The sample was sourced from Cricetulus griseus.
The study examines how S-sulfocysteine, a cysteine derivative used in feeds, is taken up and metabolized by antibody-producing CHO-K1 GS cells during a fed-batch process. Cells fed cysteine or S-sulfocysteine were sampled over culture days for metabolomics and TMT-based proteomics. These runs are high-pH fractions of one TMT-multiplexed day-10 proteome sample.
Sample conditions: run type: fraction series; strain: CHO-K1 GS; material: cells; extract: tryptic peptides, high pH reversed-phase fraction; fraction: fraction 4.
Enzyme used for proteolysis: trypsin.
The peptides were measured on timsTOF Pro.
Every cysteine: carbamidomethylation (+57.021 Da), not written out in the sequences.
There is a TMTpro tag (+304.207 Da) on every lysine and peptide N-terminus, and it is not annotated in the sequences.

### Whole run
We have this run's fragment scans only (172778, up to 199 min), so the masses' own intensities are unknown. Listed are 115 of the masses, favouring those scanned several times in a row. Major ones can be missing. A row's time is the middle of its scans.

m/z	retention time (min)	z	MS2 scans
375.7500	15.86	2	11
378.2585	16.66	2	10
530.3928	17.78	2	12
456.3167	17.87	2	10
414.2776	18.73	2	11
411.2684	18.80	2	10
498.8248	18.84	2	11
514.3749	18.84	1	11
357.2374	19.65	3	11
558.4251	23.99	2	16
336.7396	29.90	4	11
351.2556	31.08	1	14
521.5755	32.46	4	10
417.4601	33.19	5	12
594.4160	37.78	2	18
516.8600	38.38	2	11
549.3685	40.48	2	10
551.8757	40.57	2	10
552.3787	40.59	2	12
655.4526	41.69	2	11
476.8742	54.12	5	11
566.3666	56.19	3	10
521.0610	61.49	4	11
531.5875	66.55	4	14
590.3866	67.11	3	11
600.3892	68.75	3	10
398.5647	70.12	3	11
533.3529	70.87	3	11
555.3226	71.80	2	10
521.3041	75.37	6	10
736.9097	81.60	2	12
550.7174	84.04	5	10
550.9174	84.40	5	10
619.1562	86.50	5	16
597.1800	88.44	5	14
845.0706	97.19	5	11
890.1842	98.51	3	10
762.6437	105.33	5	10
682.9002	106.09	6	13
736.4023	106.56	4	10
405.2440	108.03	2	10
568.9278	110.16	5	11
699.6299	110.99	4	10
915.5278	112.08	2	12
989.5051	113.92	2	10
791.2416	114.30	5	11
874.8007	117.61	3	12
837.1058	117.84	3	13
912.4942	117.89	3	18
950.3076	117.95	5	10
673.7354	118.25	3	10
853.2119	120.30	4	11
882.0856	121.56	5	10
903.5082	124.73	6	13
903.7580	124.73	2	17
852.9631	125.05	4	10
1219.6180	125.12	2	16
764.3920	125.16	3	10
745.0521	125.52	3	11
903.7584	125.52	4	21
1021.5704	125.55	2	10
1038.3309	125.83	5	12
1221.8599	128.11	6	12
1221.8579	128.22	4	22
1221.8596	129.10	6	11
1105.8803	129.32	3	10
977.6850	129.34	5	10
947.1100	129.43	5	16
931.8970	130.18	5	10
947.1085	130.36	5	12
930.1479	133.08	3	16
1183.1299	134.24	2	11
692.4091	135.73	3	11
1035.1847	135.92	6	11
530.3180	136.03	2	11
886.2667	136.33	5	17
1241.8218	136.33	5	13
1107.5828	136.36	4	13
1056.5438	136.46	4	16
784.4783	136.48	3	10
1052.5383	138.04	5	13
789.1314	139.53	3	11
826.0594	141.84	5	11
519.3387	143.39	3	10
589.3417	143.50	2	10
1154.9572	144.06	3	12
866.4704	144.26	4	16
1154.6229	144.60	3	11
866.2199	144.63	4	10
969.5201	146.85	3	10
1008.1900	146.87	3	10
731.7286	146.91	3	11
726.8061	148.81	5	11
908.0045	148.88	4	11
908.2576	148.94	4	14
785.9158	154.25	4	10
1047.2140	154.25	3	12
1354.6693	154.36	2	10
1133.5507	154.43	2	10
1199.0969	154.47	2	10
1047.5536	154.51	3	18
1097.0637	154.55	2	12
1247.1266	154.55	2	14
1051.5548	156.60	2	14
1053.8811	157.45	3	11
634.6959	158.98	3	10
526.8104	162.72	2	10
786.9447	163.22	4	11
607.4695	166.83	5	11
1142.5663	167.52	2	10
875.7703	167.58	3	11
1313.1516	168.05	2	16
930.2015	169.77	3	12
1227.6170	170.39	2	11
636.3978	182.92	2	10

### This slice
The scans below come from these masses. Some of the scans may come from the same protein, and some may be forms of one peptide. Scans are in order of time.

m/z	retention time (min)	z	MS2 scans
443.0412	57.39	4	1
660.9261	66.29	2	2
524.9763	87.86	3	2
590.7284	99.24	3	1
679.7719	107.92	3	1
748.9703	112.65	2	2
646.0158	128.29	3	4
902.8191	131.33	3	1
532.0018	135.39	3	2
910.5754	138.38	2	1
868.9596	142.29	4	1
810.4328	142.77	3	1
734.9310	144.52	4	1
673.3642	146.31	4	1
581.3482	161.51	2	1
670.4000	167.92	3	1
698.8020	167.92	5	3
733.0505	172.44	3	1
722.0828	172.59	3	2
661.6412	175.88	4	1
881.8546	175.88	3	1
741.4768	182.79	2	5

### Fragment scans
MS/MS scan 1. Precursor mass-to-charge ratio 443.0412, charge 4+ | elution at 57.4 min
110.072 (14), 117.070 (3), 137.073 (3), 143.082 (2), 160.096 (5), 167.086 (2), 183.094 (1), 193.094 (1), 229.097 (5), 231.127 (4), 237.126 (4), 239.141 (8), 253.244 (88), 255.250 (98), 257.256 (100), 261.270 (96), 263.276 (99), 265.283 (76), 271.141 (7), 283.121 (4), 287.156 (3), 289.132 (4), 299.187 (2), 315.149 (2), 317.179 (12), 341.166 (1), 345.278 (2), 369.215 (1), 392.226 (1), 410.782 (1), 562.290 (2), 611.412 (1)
Marked peaks: -
Peptide matches: no confident match

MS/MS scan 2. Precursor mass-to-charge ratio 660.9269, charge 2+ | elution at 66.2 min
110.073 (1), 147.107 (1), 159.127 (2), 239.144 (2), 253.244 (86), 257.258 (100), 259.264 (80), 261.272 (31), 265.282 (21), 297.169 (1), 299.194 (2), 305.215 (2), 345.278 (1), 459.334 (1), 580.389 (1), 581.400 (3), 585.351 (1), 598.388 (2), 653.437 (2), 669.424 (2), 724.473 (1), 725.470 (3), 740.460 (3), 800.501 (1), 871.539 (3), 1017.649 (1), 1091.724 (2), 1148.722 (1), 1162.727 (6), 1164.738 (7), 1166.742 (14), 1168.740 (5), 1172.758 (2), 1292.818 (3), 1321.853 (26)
Marked peaks: -
Peptide matches: unidentified

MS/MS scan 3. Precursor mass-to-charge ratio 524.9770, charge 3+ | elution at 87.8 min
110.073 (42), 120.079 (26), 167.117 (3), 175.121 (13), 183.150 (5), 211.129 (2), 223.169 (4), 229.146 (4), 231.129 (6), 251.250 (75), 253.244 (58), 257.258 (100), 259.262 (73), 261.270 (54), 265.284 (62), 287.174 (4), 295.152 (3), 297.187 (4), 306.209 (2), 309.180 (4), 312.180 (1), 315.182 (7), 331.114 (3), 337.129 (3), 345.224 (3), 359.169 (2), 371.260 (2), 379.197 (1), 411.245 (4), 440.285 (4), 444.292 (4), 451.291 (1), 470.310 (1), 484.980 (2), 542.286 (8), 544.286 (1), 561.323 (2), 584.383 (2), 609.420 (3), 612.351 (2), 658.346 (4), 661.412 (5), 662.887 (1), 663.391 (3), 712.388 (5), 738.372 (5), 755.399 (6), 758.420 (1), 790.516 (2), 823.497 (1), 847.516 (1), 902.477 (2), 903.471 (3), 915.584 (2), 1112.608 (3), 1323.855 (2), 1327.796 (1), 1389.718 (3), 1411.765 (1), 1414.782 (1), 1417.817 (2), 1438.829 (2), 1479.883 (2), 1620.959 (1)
Marked peaks:
ion	m/z
y1 +R	175.121
y6	658.346
y7 +P	755.399
y8 +F	902.477
y10 +PI	1112.608
b5	915.584
y7-NH3	738.372
F immonium	120.079
Peptide matches: {"RPIFPPLSGER": "fairly confident, 90%"}
From: RNA-binding protein PNO1 (Pno1, A0A8C2QEG5)

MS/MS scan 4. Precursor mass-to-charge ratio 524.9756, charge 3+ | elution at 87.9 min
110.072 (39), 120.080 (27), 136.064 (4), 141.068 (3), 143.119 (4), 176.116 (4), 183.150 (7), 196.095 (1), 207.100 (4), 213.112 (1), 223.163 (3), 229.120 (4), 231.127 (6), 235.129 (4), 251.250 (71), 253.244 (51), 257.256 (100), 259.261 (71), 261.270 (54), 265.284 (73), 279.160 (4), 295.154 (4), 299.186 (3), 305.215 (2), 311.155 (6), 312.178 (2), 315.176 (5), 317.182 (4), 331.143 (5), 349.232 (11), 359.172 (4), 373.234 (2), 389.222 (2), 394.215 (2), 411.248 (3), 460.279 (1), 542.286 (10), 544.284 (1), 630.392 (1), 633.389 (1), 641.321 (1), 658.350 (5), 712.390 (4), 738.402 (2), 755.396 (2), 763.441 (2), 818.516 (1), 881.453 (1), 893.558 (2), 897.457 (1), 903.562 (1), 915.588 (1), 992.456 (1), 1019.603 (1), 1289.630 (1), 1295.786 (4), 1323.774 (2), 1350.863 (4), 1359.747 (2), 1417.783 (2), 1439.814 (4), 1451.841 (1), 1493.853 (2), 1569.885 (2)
Same precursor as scan 3 and at about the same time. Recurring here: that scan's b5, y6 and y7.
Marked peaks:
ion	m/z
y6	658.350
y7 +P	755.396
b4	818.516
b5 +P	915.588
y6-NH3	641.321
F immonium	120.080
intact tag	305.215
Peptide matches: {"RPIFPPLSGER": "tentative, 60%"}
From: RNA-binding protein PNO1 (Pno1, A0A8C2QEG5), if the peptide is right

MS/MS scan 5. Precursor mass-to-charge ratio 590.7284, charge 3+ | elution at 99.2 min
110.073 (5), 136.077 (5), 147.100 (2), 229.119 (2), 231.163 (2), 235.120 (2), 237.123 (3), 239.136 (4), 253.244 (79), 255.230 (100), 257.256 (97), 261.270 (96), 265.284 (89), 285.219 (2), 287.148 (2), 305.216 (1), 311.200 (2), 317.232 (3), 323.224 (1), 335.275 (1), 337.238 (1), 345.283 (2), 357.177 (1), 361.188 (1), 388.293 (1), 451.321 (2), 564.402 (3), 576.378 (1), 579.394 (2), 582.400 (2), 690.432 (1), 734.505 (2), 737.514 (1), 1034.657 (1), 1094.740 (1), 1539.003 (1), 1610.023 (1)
Marked peaks:
ion	m/z
y1 +K	451.321
y2 +L	564.402
y4 +GL	734.505
b1 +K	737.514
intact tag	305.216
Peptide matches: {"KLGEGLLK": "fairly confident, 90%"}
From: protein-ribulosamine 3-kinase (Fn3krp, G3I453)

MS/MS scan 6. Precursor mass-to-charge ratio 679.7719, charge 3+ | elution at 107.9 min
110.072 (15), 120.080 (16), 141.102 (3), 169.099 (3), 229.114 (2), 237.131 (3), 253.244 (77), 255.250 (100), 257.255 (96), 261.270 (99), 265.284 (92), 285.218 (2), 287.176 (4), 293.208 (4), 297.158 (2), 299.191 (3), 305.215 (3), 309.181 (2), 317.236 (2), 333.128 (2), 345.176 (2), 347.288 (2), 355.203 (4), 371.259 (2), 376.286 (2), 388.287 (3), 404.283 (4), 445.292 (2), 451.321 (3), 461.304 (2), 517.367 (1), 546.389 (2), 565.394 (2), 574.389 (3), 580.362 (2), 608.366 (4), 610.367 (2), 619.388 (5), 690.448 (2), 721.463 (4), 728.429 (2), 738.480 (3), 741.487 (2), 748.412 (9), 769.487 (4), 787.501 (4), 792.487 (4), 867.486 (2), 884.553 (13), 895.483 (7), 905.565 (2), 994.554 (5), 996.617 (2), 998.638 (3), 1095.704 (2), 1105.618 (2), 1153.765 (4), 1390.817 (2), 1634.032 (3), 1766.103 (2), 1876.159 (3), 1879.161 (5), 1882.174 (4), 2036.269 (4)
Marked peaks:
ion	m/z
y4	690.448
y5 +P	787.501
y6 +P	884.553
y10	1634.032
b1 +V	404.283
b2 +G	461.304
b3 +L	574.389
b4 +F	721.463
b5 +K	1153.765
a1	376.286
a3	546.389
F immonium	120.080
intact tag	305.215
Peptide matches: {"VGLFKPPAAKP": "fairly confident, 90%"}
From: Transmembrane protein C20orf108-like (I79_007853, G3HBL9)

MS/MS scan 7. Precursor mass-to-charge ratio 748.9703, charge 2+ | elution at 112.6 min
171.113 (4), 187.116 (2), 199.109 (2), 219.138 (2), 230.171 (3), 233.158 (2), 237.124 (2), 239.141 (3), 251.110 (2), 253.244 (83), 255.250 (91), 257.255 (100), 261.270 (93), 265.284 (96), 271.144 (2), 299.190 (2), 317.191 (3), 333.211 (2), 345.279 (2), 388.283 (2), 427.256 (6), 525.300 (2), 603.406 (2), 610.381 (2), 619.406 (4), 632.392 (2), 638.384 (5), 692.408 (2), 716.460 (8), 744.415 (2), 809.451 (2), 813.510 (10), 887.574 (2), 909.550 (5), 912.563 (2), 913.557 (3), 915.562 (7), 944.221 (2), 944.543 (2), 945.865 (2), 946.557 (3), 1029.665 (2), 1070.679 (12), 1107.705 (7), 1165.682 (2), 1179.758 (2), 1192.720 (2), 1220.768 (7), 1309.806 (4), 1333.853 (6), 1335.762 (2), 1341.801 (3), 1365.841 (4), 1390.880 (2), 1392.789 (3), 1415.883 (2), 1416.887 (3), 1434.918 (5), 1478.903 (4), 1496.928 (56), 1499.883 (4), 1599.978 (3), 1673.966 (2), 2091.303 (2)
Marked peaks:
ion	m/z
y4	427.256
y7 +GLK	1029.665
b2 +YG	525.300
b3 +L	638.384
b4 +K	1070.679
b7 +PPT	1365.841
precursor	1496.928
Peptide matches: {"YGLKPPTL": "fairly confident, 90%"}
From: Mitochondrial import receptor subunit TOM70 (A0A8C2L7S6)

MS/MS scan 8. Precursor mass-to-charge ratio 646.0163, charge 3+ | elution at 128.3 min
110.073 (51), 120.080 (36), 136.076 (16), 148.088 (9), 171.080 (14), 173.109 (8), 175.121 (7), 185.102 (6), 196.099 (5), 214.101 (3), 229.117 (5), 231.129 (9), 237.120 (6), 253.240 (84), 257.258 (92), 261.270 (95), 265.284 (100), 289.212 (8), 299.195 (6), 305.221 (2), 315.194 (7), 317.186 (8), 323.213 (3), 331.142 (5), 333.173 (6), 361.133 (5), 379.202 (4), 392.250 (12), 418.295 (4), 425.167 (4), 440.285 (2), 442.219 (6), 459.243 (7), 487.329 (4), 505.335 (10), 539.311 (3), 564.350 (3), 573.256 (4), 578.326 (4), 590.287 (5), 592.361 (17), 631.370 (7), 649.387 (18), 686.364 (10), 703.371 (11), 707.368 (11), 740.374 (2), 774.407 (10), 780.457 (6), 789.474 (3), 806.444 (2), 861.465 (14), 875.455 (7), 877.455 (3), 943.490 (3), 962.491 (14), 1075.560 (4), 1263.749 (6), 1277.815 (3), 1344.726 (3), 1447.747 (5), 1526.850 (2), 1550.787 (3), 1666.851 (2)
Marked peaks: -
Peptide matches: unassigned

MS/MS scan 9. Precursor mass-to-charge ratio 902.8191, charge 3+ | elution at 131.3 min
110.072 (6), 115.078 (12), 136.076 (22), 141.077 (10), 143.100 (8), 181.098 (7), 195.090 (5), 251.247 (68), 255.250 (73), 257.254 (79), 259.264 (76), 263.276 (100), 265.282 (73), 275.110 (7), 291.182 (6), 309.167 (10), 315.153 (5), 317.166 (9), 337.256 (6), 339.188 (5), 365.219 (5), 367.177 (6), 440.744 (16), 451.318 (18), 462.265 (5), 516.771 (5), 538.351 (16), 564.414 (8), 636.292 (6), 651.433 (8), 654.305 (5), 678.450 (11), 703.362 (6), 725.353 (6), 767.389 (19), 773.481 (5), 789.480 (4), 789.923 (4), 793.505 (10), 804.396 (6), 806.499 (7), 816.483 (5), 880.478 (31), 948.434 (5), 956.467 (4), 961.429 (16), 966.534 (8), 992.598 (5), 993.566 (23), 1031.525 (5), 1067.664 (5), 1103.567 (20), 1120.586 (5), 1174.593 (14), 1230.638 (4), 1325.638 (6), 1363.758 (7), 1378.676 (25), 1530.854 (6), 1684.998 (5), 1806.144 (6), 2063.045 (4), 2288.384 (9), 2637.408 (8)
Marked peaks:
ion	m/z
y1 +K	451.318
y2 +I	564.414
y3 +N	678.450
y4 +Q	806.499
y5 +C	966.534
y7 +TY	1230.638
b3 +M(+15.99)DS	654.305
b4 +L	767.389
b5 +L	880.478
b6 +I	993.566
y4-NH3	789.480
b3-H2O	636.292
Y immonium	136.076
Peptide matches: {"M(+15.99)DSLLIAGQINTYCQNIK": "confident, 99%"}
From: Eukaryotic translation initiation factor 3 subunit H (Eif3h, A0A9J7GKU3)

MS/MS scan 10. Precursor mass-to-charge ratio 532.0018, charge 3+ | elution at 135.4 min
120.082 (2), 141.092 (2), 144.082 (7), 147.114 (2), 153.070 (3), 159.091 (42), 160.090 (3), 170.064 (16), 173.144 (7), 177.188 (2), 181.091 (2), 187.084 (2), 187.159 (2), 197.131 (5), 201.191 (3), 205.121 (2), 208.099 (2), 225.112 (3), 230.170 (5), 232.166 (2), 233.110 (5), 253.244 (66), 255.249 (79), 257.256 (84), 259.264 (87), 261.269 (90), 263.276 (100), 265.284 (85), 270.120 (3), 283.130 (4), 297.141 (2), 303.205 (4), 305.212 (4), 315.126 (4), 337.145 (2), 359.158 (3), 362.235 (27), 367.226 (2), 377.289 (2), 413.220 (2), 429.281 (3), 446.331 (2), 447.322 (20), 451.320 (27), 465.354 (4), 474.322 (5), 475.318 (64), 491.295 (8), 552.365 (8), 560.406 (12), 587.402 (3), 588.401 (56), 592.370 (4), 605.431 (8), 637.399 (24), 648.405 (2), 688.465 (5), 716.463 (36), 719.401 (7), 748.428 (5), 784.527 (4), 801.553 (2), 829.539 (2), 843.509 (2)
Marked peaks:
ion	m/z
y1 +K	451.320
y2 +W	637.399
b1 +G	362.235
b2 +L	475.318
b3 +L	588.401
b4 +Q	716.463
b5 +L	829.539
y3-NH3	748.428
a2	447.322
a3	560.406
a4	688.465
a5	801.553
W immonium	159.091
intact tag	305.212
Peptide matches: {"GLLQLQWK": "confident, 99%"}
From: Mitochondrial import receptor subunit TOM70 (A0A8C2L7S6)

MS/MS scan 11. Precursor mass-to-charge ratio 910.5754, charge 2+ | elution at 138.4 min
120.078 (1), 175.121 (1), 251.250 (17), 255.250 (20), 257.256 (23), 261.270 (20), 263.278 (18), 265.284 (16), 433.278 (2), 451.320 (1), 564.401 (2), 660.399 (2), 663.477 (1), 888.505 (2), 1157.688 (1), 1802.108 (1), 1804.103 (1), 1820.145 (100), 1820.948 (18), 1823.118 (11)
Marked peaks:
ion	m/z
y1 +K	451.320
y2 +L	564.401
y3 +V	663.477
b1 +Q	433.278
b3 +VQ	660.399
b5 +ID	888.505
b8 +GLV	1157.688
precursor	1820.145
Peptide matches: {"QVQIDGLVVLK": "fairly confident, 90%"}
From: Eukaryotic translation initiation factor 3 subunit H (Eif3h, A0A9J7GKU3)

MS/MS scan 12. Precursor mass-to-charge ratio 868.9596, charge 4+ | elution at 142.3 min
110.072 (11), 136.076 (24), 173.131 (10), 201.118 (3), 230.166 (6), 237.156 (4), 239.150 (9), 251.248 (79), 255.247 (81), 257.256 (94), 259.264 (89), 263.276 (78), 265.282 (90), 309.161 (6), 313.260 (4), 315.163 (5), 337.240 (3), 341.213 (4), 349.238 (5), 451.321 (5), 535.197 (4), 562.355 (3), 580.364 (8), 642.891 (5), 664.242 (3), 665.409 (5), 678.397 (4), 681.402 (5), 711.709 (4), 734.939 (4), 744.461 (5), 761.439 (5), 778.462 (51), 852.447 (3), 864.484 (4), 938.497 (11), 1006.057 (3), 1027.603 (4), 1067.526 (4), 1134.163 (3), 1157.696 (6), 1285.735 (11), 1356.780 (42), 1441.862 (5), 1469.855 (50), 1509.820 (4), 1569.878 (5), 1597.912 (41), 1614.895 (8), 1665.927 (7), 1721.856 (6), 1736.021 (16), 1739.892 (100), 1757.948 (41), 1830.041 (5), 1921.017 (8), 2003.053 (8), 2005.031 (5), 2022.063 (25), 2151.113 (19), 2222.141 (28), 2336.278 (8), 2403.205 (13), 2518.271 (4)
Marked peaks:
ion	m/z
y1 +K	451.321
y2 +E	580.364
y3 +T	681.402
y3(2+)	341.213
y4 +P	778.462
y5 +C	938.497
b5	1157.696
b6 +Q	1285.735
b7 +A	1356.780
b8 +I	1469.855
b9 +Q	1597.912
b10 +C	1757.948
b11 +Y	1921.017
b12 +T	2022.063
b13 +E	2151.113
b14 +A	2222.141
y2-H2O	562.355
y4-NH3	761.439
b12-NH3	2005.031
b13-NH3(2+)	1067.526
a8	1441.862
Y immonium	136.076
Peptide matches: {"AGKYEQAIQCYTEAISLCPTEK": "confident, 99%"}
From: Mitochondrial import receptor subunit TOM70 (A0A8C2L7S6)

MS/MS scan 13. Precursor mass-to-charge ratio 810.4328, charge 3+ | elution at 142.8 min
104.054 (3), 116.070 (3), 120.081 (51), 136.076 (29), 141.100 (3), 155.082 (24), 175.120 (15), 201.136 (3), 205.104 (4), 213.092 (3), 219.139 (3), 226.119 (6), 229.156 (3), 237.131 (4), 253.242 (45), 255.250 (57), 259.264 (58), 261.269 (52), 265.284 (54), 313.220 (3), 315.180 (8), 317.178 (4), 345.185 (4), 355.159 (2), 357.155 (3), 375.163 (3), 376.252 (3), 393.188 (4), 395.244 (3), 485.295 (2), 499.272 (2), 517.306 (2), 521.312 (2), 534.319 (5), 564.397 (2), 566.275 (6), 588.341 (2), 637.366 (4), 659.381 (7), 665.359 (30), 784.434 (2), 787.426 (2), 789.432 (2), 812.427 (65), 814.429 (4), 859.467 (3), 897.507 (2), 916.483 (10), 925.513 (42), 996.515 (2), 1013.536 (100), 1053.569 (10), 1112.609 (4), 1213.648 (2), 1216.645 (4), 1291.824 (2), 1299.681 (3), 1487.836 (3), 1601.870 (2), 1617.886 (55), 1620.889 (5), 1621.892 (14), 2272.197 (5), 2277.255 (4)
Marked peaks:
ion	m/z
y1 +R	175.120
y4 +TQL	517.306
y5 +A	588.341
y6 +A	659.381
y8 +AE	859.467
y9 +G	916.483
y10 +P	1013.536
y11 +V	1112.609
y12 +T	1213.648
b1 +A	376.252
b3 +TG	534.319
b4 +M	665.359
b5 +F	812.427
b6 +L	925.513
b7 +Q	1053.569
b8 +Y	1216.645
y10-NH3	996.515
b9-H2O	1299.681
a4	637.366
a5	784.434
int. PG	155.082
int. PGA	226.119
int. PGAE	355.159
M immonium	104.054
F immonium	120.081
Y immonium	136.076
Peptide matches: {"ATGMFLQYTVPGAEAATQLR": "confident, 99%"}
From: Zinc finger FYVE domain-containing protein 21 isoform X1 (LOC113836160, A0A9J7G332)

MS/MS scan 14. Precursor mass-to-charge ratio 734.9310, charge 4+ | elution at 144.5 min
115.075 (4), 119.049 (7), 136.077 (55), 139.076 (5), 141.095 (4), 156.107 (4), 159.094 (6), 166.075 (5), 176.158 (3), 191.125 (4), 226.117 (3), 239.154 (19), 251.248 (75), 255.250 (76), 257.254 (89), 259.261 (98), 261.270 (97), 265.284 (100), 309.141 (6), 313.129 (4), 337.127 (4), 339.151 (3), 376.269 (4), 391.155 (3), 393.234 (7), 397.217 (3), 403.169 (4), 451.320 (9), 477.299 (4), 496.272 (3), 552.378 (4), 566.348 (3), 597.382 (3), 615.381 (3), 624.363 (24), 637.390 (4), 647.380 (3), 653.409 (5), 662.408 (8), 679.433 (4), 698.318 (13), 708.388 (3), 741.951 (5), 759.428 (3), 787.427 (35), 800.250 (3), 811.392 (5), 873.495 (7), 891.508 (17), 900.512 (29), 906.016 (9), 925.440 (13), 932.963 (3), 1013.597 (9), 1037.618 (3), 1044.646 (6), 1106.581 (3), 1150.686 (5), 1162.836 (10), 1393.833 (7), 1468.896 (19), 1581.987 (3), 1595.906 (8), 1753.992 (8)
Marked peaks:
ion	m/z
y1 +K	451.320
y2 +D	566.348
y3 +L	679.433
y5 +PD	891.508
y6(2+) +K	662.408
y9 +NSA	1595.906
y11 +SA	1753.992
y12(2+) +G	906.016
b2 +AT	477.299
b3 +F	624.363
b4 +Y	787.427
b5 +L	900.512
b6 +L	1013.597
y5-H2O	873.495
y6-H2O(2+)	653.409
Y immonium	136.077
Peptide matches: {"ATFYLLIGSANSAKPDLDK": "confident, 99%"}
From: Mitochondrial import receptor subunit TOM70 (A0A8C2L7S6)

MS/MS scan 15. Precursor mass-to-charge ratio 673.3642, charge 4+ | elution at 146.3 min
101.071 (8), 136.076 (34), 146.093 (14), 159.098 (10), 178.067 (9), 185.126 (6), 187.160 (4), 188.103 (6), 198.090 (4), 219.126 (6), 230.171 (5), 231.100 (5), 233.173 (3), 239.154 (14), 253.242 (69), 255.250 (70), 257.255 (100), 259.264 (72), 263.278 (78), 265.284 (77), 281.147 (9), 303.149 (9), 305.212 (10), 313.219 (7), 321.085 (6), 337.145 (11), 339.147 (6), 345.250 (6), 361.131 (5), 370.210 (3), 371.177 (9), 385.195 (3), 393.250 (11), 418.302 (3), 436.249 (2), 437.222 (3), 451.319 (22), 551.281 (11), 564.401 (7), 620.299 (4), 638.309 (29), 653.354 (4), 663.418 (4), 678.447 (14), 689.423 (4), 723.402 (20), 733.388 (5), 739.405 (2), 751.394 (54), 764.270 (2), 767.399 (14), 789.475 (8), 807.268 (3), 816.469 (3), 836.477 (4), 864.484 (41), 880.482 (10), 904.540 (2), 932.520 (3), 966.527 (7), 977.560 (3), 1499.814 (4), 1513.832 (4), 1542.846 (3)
Against scan 9, the neutral mass is about 16.01 Da lighter. Recurring here: that scan's y1, y2, y3 and y5. Moved by the same mass: scan 9's b3 to 638.309, b4 to 751.394, b5 to 864.484, b6 to 977.560.
Marked peaks:
ion	m/z
y1 +K	451.319
y2 +I	564.401
y3 +N	678.447
y5 +CQ	966.527
b1 +M	436.249
b2 +D	551.281
b3 +S	638.309
b4 +L	751.394
b5 +L	864.484
b6 +I	977.560
y4-NH3	789.475
b3-H2O	620.299
b4-H2O	733.388
a4	723.402
a5	836.477
Q immonium	101.071
Y immonium	136.076
intact tag	305.212
Peptide matches: {"MDSLLIAGQINTYCQNIK": "confident, 99%"}
From: Eukaryotic translation initiation factor 3 subunit H (Eif3h, A0A9J7GKU3)

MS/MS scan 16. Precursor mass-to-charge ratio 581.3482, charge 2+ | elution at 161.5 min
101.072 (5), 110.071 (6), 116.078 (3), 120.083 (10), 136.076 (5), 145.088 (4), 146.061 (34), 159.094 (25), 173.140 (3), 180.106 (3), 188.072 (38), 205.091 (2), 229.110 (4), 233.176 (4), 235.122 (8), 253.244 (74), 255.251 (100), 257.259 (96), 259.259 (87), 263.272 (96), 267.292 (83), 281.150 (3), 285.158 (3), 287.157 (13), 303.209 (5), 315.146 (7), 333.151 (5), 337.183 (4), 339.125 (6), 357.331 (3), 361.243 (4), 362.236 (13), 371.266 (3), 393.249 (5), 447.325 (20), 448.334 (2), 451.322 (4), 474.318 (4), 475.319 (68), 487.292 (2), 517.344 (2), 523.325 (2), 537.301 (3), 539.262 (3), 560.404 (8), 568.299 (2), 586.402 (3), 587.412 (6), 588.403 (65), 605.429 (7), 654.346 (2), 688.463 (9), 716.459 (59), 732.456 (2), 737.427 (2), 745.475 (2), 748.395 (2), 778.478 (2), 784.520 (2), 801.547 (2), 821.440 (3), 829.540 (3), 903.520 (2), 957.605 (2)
Against scan 10, this peptide measures about 432.30 Da lighter. Recurring here: that scan's b1, b2, b3, b4 and b5.
Marked peaks:
ion	m/z
y2 +QW	333.151
b1 +G	362.236
b2 +L	475.319
b3 +L	588.403
b4 +Q	716.459
b5 +L	829.540
b6 +Q	957.605
y2-H2O	315.146
a2	447.325
a3	560.404
a4	688.463
a5	801.547
Q immonium	101.072
W immonium	159.094
Peptide matches: {"GLLQLQW": "confident, 98%"}
From: Mitochondrial import receptor subunit TOM70 (A0A8C2L7S6)

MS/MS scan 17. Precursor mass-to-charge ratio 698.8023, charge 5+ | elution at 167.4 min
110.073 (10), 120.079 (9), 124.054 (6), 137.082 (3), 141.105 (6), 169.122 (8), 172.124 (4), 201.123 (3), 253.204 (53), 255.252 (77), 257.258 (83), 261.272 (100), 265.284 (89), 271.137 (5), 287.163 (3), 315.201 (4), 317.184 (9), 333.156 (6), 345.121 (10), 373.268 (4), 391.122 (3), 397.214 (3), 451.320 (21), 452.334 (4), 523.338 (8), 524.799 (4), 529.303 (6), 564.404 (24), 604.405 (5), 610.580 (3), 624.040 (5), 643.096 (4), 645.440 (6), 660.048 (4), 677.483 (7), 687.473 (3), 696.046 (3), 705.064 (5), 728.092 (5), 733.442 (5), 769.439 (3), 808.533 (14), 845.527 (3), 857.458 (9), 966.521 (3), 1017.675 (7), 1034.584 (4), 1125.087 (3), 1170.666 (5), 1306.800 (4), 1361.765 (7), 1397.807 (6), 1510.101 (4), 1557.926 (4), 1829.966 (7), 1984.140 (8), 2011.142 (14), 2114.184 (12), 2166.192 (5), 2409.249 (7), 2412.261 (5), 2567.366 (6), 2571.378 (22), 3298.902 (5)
Marked peaks: -
Peptide matches: no reliable match

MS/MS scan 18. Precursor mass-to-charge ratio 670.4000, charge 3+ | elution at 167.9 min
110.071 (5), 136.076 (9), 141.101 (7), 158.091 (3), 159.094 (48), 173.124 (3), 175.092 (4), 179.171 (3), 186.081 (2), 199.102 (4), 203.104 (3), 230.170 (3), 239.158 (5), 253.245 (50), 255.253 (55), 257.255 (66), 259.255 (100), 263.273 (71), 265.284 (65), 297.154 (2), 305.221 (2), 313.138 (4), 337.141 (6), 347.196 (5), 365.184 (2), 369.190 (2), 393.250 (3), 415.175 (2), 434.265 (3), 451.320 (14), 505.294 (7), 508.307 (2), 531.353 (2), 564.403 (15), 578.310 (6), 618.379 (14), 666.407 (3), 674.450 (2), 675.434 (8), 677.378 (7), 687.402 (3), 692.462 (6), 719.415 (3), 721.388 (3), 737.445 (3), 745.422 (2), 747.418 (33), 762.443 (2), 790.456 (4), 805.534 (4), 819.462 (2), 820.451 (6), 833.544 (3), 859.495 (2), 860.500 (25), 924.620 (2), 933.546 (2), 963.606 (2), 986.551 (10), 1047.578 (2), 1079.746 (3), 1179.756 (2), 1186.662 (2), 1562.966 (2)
Marked peaks:
ion	m/z
y1 +K	451.320
y2 +L	564.403
y3 +Q	692.462
y4 +L	805.534
y6 +SA	963.606
b2 +EA	505.294
b3 +L	618.379
b4 +E	747.418
b5 +L	860.500
y3-H2O	674.450
y3-NH3	675.434
y9-H2O(2+)	687.402
W immonium	159.094
Peptide matches: {"EALELWSALQLK": "confident, 99%"}
From: protein-ribulosamine 3-kinase (Fn3krp, G3I453)

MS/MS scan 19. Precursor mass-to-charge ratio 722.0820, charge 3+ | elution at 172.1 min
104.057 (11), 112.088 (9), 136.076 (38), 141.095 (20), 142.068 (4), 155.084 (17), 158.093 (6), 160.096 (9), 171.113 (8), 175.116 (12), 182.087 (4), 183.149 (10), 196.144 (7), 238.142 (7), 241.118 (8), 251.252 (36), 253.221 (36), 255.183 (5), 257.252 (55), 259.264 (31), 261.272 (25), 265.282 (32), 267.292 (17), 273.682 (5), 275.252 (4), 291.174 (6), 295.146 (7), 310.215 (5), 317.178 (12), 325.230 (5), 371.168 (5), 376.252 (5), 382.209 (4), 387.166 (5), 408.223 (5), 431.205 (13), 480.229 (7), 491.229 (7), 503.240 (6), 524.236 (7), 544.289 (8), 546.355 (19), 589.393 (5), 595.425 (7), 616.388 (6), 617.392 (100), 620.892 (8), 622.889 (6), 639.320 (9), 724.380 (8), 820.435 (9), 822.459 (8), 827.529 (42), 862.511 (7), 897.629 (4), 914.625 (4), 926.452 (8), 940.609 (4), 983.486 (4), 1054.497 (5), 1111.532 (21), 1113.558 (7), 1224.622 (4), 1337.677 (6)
Marked peaks:
ion	m/z
y1 +R	175.116
y5	724.380
y7 +AM	926.452
y8 +G	983.486
y9 +A	1054.497
y10 +G	1111.532
y11 +L	1224.622
y12 +L	1337.677
b1 +A	376.252
b3 +IG	546.355
b4 +A	617.392
b6 +PL	827.529
b7 +L	940.609
y1-NH3	158.093
y3-NH3	431.205
y4-NH3	544.289
a4	589.393
R-NH3 immonium	112.088
Y immonium	136.076
Peptide matches: {"AIGAPLLLGAGAMYLWSR": "confident, 99%"}
From: Mitochondrial import receptor subunit TOM70 (A0A8C2L7S6)

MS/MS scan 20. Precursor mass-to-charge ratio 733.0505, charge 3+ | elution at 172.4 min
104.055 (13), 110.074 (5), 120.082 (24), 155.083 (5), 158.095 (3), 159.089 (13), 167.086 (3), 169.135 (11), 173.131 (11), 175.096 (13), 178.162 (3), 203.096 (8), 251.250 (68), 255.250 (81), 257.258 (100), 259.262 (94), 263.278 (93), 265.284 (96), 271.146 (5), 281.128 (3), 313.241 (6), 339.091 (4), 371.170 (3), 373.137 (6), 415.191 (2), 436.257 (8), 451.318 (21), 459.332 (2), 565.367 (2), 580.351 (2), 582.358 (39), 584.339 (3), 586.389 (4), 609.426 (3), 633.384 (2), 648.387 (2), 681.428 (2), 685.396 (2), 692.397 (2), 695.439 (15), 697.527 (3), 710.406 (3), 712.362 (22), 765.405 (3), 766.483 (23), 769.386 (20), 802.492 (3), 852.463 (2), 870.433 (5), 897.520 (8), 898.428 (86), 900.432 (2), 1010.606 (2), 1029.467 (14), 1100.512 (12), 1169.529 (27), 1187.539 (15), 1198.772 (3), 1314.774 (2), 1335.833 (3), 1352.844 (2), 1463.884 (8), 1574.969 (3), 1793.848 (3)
Marked peaks:
ion	m/z
y1 +K	451.318
y2 +M	582.358
y3 +I	695.439
y4 +A	766.483
y5 +M	897.520
y6 +L	1010.606
b1 +M	436.257
b3 +FE	712.362
b4 +G	769.386
b5 +E	898.428
b6 +M	1029.467
b7 +A	1100.512
b8 +S	1187.539
b8-H2O	1169.529
a5	870.433
M immonium	104.055
F immonium	120.082
Peptide matches: {"MFEGEMASLMAIMK": "confident, 99%"}
From: protein-ribulosamine 3-kinase (Fn3krp, G3I453)

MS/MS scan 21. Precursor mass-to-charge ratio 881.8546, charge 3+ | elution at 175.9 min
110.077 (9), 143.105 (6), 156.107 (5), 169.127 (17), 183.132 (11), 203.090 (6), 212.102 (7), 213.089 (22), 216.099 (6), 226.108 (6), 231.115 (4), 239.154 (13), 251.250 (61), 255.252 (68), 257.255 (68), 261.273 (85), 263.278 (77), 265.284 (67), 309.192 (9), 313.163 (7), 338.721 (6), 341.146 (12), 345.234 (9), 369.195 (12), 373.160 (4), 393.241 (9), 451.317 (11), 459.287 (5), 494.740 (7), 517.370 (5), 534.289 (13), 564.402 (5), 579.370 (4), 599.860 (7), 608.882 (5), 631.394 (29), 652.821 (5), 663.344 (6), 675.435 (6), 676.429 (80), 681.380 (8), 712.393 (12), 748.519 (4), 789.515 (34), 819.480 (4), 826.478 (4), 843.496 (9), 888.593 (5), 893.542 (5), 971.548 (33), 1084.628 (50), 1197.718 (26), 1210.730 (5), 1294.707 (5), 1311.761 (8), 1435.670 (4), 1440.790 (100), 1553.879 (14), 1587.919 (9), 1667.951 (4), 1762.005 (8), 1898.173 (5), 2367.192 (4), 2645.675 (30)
Marked peaks:
ion	m/z
y1 +K	451.317
y2 +Q	579.370
y3 +P	676.429
y3(2+)	338.721
y4 +L	789.515
y5 +V	888.593
b2 +LV	517.370
b5 +NPD	843.496
b6 +Q	971.548
b7 +L	1084.628
b8 +L	1197.718
b9 +N	1311.761
b10 +E	1440.790
b11 +I	1553.879
b5-NH3	826.478
b9-NH3	1294.707
int. PDQ	341.146
Peptide matches: {"LVNPDQLLNEIMAVLPQK": "confident, 99%"}
From: Maternal embryonic leucine zipper kinase (Melk, A0A9J7FKM1)

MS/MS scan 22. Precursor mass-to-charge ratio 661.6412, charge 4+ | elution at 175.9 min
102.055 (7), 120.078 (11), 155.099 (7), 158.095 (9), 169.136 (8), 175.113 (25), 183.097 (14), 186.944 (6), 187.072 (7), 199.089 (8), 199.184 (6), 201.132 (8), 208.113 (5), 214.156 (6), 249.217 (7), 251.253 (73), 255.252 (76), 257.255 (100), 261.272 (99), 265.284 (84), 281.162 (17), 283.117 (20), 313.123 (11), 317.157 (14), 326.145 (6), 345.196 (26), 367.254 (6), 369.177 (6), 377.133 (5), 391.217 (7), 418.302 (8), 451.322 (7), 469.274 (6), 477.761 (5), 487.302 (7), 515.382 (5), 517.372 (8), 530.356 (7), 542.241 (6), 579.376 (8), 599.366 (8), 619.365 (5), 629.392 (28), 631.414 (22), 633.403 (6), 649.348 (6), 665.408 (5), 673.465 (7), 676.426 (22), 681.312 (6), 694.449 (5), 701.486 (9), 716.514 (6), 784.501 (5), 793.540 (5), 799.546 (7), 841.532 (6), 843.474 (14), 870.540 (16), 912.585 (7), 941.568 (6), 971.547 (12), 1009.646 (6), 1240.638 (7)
Same neutral mass as scan 21, at another charge and at about the same time. Shared peaks include that scan's b2, b6, y1, y2 and y3.
Marked peaks:
ion	m/z
y1 +K	451.322
y2 +Q	579.376
y3 +P	676.426
b1 +L	418.302
b2 +V	517.372
b3 +N	631.414
b5 +PD	843.474
b6 +Q	971.547
E immonium	102.055
Peptide matches: {"LVNPDQLLNEIMAVLPQK": "fairly confident, 90%"}
From: Maternal embryonic leucine zipper kinase (Melk, A0A9J7FKM1)

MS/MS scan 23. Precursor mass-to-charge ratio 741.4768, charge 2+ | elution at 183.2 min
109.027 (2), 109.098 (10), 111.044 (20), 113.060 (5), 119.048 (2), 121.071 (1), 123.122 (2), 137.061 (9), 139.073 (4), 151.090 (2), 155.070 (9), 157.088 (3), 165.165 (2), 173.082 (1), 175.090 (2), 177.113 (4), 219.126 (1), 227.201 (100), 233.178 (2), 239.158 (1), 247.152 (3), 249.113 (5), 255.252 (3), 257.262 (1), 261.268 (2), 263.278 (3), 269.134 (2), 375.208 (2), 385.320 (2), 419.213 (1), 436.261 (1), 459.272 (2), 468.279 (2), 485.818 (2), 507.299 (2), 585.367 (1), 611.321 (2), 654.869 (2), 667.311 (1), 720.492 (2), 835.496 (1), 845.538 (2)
Marked peaks: -
Peptide matches: no confident match

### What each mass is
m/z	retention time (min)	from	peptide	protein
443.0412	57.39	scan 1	unknown	-
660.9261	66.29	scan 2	unknown	-
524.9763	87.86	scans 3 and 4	RPIFPPLSGER	Pno1
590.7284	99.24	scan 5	KLGEGLLK	Fn3krp
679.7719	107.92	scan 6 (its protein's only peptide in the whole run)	VGLFKPPAAKP	Transmembrane protein C20orf108-like (G3HBL9) (rests on one peptide)
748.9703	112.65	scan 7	YGLKPPTL	Mitochondrial import receptor subunit TOM70 (A0A8C2L7S6)
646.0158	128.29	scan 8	unknown	-
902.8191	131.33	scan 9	M(+15.99)DSLLIAGQINTYCQNIK	Eif3h
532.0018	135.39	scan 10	GLLQLQWK	Mitochondrial import receptor subunit TOM70 (A0A8C2L7S6)
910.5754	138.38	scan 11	QVQIDGLVVLK	Eif3h
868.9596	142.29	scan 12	AGKYEQAIQCYTEAISLCPTEK	Mitochondrial import receptor subunit TOM70 (A0A8C2L7S6)
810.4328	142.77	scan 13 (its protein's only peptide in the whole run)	ATGMFLQYTVPGAEAATQLR	Zinc finger FYVE domain-containing protein 21 isoform X1 (A0A9J7G332) (rests on one peptide)
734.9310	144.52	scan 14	ATFYLLIGSANSAKPDLDK	Mitochondrial import receptor subunit TOM70 (A0A8C2L7S6)
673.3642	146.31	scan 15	MDSLLIAGQINTYCQNIK	Eif3h
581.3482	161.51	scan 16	GLLQLQW	Mitochondrial import receptor subunit TOM70 (A0A8C2L7S6)
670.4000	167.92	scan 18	EALELWSALQLK	Fn3krp
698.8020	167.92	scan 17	unknown	-
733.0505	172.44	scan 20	MFEGEMASLMAIMK	Fn3krp
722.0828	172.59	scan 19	AIGAPLLLGAGAMYLWSR	Mitochondrial import receptor subunit TOM70 (A0A8C2L7S6)
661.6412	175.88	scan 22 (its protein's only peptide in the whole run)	LVNPDQLLNEIMAVLPQK	Melk (rests on one peptide)
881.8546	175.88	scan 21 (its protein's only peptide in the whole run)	LVNPDQLLNEIMAVLPQK	Melk (rests on one peptide)
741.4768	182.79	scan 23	unknown	-

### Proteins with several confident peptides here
- Scans 5, 18 and 20: 3 peptides of protein-ribulosamine 3-kinase (Fn3krp, G3I453). These scans cover residues 51-64, 116-123 and 188-199 of its 309 residues.
- Scans 7, 10, 12, 14, 16 and 19: 6 peptides of Mitochondrial import receptor subunit TOM70 (A0A8C2L7S6). These scans cover residues 49-66, 132-153, 341-359, 533-540 and 617-624 of its 624 residues.
- Scans 9, 11 and 15: 2 peptides of Eukaryotic translation initiation factor 3 subunit H (Eif3h, A0A9J7GKU3). These scans cover residues 38-48 and 314-331 of its 352 residues.